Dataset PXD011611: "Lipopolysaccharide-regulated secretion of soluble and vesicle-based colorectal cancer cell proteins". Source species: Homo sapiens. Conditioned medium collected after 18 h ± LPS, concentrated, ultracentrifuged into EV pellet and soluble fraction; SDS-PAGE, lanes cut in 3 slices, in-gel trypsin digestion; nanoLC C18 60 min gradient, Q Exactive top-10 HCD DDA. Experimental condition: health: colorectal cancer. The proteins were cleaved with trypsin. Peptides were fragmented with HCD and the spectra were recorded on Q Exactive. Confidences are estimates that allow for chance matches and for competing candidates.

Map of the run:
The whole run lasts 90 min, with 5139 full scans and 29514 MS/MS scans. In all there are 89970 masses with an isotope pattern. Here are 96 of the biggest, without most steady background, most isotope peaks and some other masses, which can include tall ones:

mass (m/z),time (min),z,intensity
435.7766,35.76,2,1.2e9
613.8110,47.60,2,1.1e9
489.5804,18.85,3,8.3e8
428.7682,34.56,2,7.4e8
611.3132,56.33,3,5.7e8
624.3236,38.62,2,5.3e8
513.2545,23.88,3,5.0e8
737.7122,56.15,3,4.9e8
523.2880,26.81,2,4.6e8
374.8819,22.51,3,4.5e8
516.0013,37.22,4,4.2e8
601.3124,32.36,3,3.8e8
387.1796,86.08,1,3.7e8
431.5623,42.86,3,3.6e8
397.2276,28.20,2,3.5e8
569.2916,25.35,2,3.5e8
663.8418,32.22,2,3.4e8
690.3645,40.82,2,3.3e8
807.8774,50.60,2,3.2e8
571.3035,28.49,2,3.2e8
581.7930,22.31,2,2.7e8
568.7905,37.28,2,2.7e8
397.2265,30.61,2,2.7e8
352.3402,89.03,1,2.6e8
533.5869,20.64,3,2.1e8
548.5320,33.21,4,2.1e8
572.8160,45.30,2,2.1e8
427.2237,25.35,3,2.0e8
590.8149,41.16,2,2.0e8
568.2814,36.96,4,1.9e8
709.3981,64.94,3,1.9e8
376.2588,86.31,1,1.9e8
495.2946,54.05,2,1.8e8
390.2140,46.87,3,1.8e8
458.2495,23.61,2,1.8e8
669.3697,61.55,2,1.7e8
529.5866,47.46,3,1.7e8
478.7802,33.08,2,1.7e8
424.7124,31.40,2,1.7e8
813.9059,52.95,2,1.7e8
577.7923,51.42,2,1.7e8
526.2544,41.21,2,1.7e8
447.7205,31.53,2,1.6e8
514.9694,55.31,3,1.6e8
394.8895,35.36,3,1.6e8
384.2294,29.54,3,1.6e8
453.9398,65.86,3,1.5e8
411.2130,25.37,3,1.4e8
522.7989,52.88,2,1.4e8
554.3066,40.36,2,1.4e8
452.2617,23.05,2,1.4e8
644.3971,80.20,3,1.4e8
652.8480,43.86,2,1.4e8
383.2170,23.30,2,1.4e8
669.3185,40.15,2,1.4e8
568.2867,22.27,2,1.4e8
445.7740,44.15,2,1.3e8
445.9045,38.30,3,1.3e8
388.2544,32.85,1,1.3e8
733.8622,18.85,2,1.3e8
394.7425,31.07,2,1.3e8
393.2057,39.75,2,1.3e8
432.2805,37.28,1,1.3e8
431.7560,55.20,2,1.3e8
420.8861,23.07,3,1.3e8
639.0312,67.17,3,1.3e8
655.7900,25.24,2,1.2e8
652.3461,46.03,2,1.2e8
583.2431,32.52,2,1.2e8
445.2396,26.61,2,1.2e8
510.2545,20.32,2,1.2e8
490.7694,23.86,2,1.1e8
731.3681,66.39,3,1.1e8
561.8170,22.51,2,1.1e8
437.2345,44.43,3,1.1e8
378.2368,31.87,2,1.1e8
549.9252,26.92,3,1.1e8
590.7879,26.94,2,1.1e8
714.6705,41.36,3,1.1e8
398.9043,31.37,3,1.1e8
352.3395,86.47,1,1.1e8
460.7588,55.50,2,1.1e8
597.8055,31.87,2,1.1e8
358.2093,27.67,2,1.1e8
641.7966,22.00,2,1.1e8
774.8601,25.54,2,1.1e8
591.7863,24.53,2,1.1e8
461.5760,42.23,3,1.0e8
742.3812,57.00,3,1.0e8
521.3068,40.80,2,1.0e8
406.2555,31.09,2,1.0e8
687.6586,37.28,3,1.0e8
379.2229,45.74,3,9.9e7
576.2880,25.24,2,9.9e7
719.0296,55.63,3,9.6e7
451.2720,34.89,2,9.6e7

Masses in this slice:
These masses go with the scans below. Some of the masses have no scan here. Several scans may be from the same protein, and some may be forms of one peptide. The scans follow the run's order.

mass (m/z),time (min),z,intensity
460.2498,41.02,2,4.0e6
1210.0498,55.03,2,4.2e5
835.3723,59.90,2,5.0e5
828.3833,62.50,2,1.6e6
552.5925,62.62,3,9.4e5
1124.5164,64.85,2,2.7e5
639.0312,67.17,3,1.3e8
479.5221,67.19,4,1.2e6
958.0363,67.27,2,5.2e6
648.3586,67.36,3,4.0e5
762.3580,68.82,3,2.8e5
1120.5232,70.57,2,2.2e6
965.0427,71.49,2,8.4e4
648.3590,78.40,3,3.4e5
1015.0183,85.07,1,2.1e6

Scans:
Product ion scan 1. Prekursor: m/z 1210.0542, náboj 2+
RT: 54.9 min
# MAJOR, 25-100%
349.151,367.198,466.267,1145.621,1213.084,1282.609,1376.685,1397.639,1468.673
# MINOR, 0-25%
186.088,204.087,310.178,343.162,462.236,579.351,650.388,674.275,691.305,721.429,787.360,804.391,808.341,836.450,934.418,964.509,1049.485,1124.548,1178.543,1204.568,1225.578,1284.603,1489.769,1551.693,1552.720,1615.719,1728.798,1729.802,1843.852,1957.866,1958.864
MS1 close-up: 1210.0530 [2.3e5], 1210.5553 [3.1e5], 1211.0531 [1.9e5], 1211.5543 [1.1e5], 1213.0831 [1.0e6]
Identified fragments: b2 = 186.088, y2 = 310.178, int. IDN = 343.162, b3 = 349.151, y3 = 367.198, b4 = 462.236, y4 = 466.267, y5 = 579.351, y6 = 650.388, b6-NH3 = 674.275, b6 = 691.305, y7 = 721.429, b7-NH3 = 787.360, b7 = 804.391, y8 = 836.450, y9 = 964.509, y10 = 1124.548, y12 = 1282.609, y13 = 1397.639, y14 = 1468.673, y15 = 1615.719, y16 = 1728.798, y16 iso1 = 1729.802, y18 = 1957.866, y18 iso1 = 1958.864
Possible identities:
1. NAYIDNLM[Oxidation]ADGTC[Carbamidomethyl]QDAAIVGYK (prob. 99%)

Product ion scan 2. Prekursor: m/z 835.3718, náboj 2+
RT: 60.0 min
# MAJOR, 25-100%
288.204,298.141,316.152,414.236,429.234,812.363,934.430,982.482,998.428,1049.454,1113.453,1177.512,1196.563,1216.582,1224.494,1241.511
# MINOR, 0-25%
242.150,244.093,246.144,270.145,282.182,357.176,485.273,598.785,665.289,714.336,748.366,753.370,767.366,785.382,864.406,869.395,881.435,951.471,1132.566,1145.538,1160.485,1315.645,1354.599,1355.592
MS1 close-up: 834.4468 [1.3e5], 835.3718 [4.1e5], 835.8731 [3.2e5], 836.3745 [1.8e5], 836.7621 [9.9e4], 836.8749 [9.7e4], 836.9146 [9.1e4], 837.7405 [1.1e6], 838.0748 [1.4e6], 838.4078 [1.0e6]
Identified fragments: int. LQ = 242.150, int. QD = 244.093, y2 = 288.204, b3-H2O = 298.141, b3 = 316.152, int. LQD = 357.176, b4 = 429.234, y5 = 665.289, y6-CH4SO = 748.366, y6 = 812.363, y8-CH4SO = 934.430, y8 = 998.428, y9-CH4SO = 1049.454, y9 = 1113.453, y10-CH4SO = 1177.512, y10-NH3 = 1224.494, y10 = 1241.511, y11 = 1354.599, y11 iso1 = 1355.592
Possible identities:
1. DSLLQDGEFS[Formyl]M[Oxidation]DLR (prob. 85%)

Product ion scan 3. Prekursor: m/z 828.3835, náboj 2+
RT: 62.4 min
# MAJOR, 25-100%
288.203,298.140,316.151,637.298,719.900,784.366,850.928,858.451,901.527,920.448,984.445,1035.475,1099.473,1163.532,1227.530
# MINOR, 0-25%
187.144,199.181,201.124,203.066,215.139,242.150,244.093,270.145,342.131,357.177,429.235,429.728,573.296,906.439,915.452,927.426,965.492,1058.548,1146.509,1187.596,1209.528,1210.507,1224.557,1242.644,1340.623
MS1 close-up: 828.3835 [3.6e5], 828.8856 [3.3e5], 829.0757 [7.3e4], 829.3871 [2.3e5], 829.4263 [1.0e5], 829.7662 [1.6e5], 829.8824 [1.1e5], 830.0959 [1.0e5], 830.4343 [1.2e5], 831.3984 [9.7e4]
Relative to scan 2, the neutral mass is about 13.98 Da lighter. Recurring here: scan 2's b3, b4 and y2. Shifted by that mass: that scan's y8 to 984.445, y9 to 1099.473, y10 to 1227.530, y11 to 1340.623.
Identified fragments: int. SL = 201.124, b2 = 203.066, int. LQ = 242.150, int. QD = 244.093, y2 = 288.203, b3-H2O = 298.140, b3 = 316.151, int. LQD = 357.177, b4 = 429.235, y5-CH4SO = 573.296, y5 = 637.298, y6 = 784.366, y8-CH4SO = 920.448, y7 = 927.426, y8 = 984.445, y9-CH4SO = 1035.475, y9 = 1099.473, y10-CH4SO = 1163.532, y10-H2O = 1209.528, y10-NH3 = 1210.507, y10 = 1227.530, y11 = 1340.623
Possible identities:
1. DSLLQDGE[Methyl]FSM[Oxidation]DLR (prob. 90%)

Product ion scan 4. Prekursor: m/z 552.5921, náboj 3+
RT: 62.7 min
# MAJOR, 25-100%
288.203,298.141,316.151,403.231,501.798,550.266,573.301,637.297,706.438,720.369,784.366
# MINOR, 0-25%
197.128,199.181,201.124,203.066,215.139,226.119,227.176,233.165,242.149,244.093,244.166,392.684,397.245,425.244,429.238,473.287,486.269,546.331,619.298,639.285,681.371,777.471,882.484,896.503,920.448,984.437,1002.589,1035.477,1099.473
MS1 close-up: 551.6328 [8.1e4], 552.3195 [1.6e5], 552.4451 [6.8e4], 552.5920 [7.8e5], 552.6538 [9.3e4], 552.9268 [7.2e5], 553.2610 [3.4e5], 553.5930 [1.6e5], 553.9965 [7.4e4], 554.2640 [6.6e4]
Same neutral mass as scan 3, in a different charge state and at about the same time. The peaks in common include scan 3's b2, b3, b4, y2, y5, y6, y8 and y9.
Identified fragments: int. LL-CO = 199.181, int. SL = 201.124, b2 = 203.066, int. LL = 227.176, int. LQ = 242.149, int. QD = 244.093, y2 = 288.203, b3-H2O = 298.141, b3 = 316.151, y6^2+ = 392.684, y3 = 403.231, b4 = 429.238, y4-CH4SO = 486.269, y4 = 550.266, y5-CH4SO = 573.301, y5 = 637.297, y6-CH4SO = 720.369, y6 = 784.366, y8-CH4SO = 920.448, y8 = 984.437, y9-CH4SO = 1035.477, y9 = 1099.473
Possible identities:
1. DSLLQDGE[Methyl]FSM[Oxidation]DLR (prob. 85%)

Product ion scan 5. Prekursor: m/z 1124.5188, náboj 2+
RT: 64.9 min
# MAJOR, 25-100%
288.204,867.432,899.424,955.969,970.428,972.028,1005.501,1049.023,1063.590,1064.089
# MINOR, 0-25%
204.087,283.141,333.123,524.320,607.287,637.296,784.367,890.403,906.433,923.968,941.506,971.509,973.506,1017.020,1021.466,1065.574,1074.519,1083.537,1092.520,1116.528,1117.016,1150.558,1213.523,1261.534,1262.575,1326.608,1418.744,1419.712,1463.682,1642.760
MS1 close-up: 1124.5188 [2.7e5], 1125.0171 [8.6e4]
Compared with scan 4, the neutral mass is about 592.27 Da heavier. Shared peaks include that scan's y2, y5 and y6.
Identified fragments: y2 = 288.204, b5 = 607.287, y5 = 637.296, y6 = 784.367, y15-CH4SO^2+ = 867.432, y15^2+ = 899.424, y8-CH4SO = 906.433, y16-CH4SO^2+ = 923.968, y16^2+ = 955.969, y8 = 970.428, y17-CH4SO^2+ = 973.506, y17^2+ = 1005.501, y18-CH4SO^2+ = 1017.020, y9-CH4SO = 1021.466, y18^2+ = 1049.023, p-CH4SO^2+ = 1092.520, y10 = 1213.523, y11 = 1326.608
Possible identities:
1. C[Trioxidation]SVIRDSLLQDGEFSM[Oxidation]DLR (prob. 90%)

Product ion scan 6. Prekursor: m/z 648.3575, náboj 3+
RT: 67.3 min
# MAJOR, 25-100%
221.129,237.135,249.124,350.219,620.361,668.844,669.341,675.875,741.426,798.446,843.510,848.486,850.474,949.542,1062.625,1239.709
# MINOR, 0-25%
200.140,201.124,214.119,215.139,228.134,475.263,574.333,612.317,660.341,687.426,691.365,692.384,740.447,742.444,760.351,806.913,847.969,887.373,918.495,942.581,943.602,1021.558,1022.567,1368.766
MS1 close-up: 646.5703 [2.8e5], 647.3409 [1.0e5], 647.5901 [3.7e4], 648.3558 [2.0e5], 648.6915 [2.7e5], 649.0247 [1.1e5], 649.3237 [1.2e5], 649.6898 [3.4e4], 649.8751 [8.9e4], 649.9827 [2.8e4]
Identified fragments: int. NI-CO = 200.140, int. VN = 214.119, a2 = 221.129, int. NI = 228.134, b2 = 249.124, y4 = 475.263, y5 = 574.333, y12^2+ = 620.361, y13-H2O^2+ = 675.875, y6 = 687.426, y14^2+ = 741.426, y15^2+ = 798.446, y8 = 843.510, y16^2+ = 847.969, y9 = 942.581, y12 = 1239.709, y13 = 1368.766
Possible identities:
1. TFVNIT[Formyl]PAEVGVLVGKDR (prob. 90%)

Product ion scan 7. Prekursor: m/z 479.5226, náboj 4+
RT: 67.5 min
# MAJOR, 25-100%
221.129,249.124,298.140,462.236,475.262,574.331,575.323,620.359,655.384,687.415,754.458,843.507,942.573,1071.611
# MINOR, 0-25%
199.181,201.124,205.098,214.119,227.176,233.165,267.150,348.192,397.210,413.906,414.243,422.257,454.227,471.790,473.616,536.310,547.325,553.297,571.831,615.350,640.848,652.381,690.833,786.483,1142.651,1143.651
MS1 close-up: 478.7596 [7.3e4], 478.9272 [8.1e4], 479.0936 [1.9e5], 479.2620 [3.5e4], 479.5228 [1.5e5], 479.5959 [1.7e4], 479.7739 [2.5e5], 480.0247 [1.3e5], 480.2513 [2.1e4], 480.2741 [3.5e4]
Compared with scan 6, the neutral mass is about 27.99 Da lighter. The peaks in common include that scan's b2, y4, y5, y6, y8, y9 and y12^2+.
Identified fragments: int. VN = 214.119, a2 = 221.129, b2 = 249.124, int. PAE = 298.140, b3 = 348.192, int. PAEV = 397.210, y12^3+ = 413.906, y12^3+ iso1 = 414.243, y8^2+ = 422.257, int. PAEVG = 454.227, b4 = 462.236, y9^2+ = 471.790, y4 = 475.262, y10^2+ = 536.310, a5 = 547.325, int. PAEVGV = 553.297, y11^2+ = 571.831, y5 = 574.331, b5 = 575.323, y12^2+ = 620.359, y6 = 687.415, y7 = 786.483, y8 = 843.507, y9 = 942.573, y10 = 1071.611, y11 = 1142.651, y11 iso1 = 1143.651
Possible identities:
1. TFVNITPAEVGVLVGKDR (prob. 99%)

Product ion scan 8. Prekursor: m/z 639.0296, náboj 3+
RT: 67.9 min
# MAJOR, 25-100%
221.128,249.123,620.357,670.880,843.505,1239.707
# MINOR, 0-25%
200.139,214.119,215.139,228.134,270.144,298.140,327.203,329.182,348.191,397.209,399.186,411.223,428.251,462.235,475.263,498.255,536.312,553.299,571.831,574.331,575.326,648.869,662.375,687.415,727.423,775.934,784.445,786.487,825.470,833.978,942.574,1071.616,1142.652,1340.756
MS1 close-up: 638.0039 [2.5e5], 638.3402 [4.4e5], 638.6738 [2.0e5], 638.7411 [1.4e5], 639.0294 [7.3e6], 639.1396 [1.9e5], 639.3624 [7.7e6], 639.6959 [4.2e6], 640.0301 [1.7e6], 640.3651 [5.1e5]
Same neutral mass as scan 7, at another charge and at about the same time. Shared peaks include scan 7's y7, y8, y9, y10, y10^2+, y11, y11^2+ and y12^2+.
Identified fragments: int. NI-CO = 200.139, int. VN = 214.119, int. IT = 215.139, a2 = 221.128, int. NI = 228.134, b2 = 249.123, int. TPA = 270.144, int. PAE = 298.140, int. VNI = 327.203, int. NIT = 329.182, b3 = 348.191, int. PAEV = 397.209, int. TPAE = 399.186, int. VNIT = 428.251, b4 = 462.235, y4 = 475.263, y10^2+ = 536.312, int. PAEVGV = 553.299, y11^2+ = 571.831, y5 = 574.331, y12^2+ = 620.357, y13^2+ = 670.880, y6 = 687.415, y14^2+ = 727.423, y15-NH3^2+ = 775.934, y15^2+ = 784.445, y7 = 786.487, y16-NH3^2+ = 825.470, y16^2+ = 833.978, y8 = 843.505, y9 = 942.574, y10 = 1071.616, y11 = 1142.652, y12 = 1239.707, y13 = 1340.756
Possible identities:
1. TFVNITPAEVGVLVGKDR (prob. 99%)

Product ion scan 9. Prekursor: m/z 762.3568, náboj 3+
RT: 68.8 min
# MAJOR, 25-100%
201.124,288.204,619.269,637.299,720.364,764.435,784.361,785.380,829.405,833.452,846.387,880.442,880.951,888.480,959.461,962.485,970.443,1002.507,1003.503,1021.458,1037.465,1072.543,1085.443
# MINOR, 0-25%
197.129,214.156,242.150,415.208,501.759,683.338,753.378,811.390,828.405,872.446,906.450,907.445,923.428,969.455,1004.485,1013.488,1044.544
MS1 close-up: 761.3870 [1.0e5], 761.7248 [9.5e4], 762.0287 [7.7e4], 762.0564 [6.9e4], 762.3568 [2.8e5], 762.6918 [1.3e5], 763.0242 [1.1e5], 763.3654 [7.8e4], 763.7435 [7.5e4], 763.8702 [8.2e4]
Identified fragments: y2 = 288.204, y5 = 637.299, y6-CH4SO = 720.364, y6 = 784.361, b7 = 846.387, b8 = 959.461, y8 = 970.443, y9-CH4SO = 1021.458, b9 = 1072.543, y9 = 1085.443
Possible identities:
1. C[Carbamidomethyl]SVIRDS[Formyl]LLQDGEFSM[Oxidation]DLR (prob. 20%)
2. C[Carbamidomethyl]S[Formyl]VIRDSLLQDGEFSM[Oxidation]DLR (prob. 20%)

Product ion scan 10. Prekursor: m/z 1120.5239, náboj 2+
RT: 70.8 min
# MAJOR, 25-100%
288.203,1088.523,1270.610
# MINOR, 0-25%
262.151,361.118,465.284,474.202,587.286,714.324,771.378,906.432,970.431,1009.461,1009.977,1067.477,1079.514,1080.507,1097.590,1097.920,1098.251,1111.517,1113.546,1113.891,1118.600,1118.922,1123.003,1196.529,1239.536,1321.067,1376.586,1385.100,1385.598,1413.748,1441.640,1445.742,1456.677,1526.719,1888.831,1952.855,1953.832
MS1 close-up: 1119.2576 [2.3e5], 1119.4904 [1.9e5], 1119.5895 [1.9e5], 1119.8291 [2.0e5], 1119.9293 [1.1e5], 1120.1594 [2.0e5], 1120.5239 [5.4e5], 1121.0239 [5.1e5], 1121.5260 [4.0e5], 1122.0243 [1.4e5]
Identified fragments: y2 = 288.203, b6 = 714.324, y8-CH4SO = 906.432, y8 = 970.431, p-CH4SO^2+ = 1088.523, p-H2O^2+ = 1111.517, b11 = 1270.610, b13 = 1456.677, y13 = 1526.719, b17-CH4SO = 1888.831, b17 = 1952.855
Possible identities:
1. C[Pyro-carbamidomethyl]SVIRDSLLQDGEFSM[Oxidation]DLR (prob. 35%)

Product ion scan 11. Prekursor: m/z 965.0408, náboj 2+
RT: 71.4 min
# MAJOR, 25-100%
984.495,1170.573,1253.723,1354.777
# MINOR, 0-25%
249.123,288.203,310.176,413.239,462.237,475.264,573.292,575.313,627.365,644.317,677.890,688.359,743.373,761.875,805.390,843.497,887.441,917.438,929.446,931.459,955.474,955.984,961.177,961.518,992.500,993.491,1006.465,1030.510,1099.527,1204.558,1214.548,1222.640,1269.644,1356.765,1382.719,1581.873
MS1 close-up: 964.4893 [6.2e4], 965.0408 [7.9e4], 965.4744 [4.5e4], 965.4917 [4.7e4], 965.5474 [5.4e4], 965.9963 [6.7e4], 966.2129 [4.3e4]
Identified fragments: b2 = 249.123, b4 = 462.237, y4 = 475.264, b5 = 575.313, y12^2+ = 627.365, y13^2+ = 677.890, y8 = 843.497, y12 = 1253.723, y13 = 1354.777, y15 = 1581.873
Possible identities:
1. TFVNITPAE[Methyl]VGVLVGKDR (prob. 35%)

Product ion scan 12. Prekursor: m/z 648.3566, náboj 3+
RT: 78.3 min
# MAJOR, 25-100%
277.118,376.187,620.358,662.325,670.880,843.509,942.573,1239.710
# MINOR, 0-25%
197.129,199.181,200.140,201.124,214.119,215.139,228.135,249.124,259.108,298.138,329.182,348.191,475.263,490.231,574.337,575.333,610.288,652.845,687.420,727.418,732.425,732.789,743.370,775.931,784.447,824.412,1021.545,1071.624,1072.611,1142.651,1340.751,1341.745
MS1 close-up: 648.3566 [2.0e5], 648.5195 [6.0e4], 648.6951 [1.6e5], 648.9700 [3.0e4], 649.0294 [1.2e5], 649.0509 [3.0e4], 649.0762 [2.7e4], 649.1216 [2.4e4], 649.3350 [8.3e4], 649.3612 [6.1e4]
The same precursor as scan 6, but 11 min later. A modification may sit on another residue here, which would move the fragments between the two sites. The peaks in common include that scan's y4, y5, y6, y8, y9, y12 and y12^2+.
Identified fragments: int. IT-H2O = 197.129, int. NI-CO = 200.140, int. VN = 214.119, int. IT = 215.139, int. NI = 228.135, a2 = 249.124, b2-H2O = 259.108, b2 = 277.118, int. PAE = 298.138, int. NIT = 329.182, a3 = 348.191, b3 = 376.187, y4 = 475.263, b4 = 490.231, y5 = 574.337, y12^2+ = 620.358, y13^2+ = 670.880, y6 = 687.420, y14^2+ = 727.418, y15-NH3^2+ = 775.931, y15^2+ = 784.447, y8 = 843.509, y9 = 942.573, y10 = 1071.624, y11 = 1142.651, y12 = 1239.710, y13 = 1340.751, y13 iso1 = 1341.745
Possible identities:
1. [Formyl]-TFVNITPAEVGVLVGKDR (prob. 75%)
2. T[Formyl]FVNITPAEVGVLVGKDR (prob. 15%)

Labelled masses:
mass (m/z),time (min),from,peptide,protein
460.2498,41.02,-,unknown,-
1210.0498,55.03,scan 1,NAYIDNLM[Oxidation]ADGTC[Carbamidomethyl]QDAAIVGYK,PFN1
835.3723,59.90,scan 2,DSLLQDGEFS[Formyl]M[Oxidation]DLR,PFN1
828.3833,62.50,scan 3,DSLLQDGE[Methyl]FSM[Oxidation]DLR,PFN1
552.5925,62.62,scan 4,DSLLQDGE[Methyl]FSM[Oxidation]DLR,PFN1
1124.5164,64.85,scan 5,C[Trioxidation]SVIRDSLLQDGEFSM[Oxidation]DLR,PFN1
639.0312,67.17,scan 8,TFVNITPAEVGVLVGKDR,PFN1
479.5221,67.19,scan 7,TFVNITPAEVGVLVGKDR,PFN1
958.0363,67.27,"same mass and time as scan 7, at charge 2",TFVNITPAEVGVLVGKDR,PFN1
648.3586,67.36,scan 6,TFVNIT[Formyl]PAEVGVLVGKDR,PFN1
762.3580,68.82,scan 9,C[Carbamidomethyl]SVIRDS[Formyl]LLQDGEFSM[Oxidation]DLR (only a guess),"PFN1, if the peptide is right"
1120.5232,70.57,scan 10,C[Pyro-carbamidomethyl]SVIRDSLLQDGEFSM[Oxidation]DLR (only a guess),"PFN1, if the peptide is right"
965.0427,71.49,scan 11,TFVNITPAE[Methyl]VGVLVGKDR (only a guess),"PFN1, if the peptide is right"
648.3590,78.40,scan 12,[Formyl]-TFVNITPAEVGVLVGKDR (site uncertain),PFN1
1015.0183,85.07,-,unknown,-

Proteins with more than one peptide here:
- Scans 1, 2, 3, 4, 5, 6, 7, 8 and 12: 4 peptides of Profilin-1 (PFN1, P07737). These scans cover residues 5-26, 39-56 and 71-89 of its 140 residues. Scans 9, 10 and 11 may belong here too.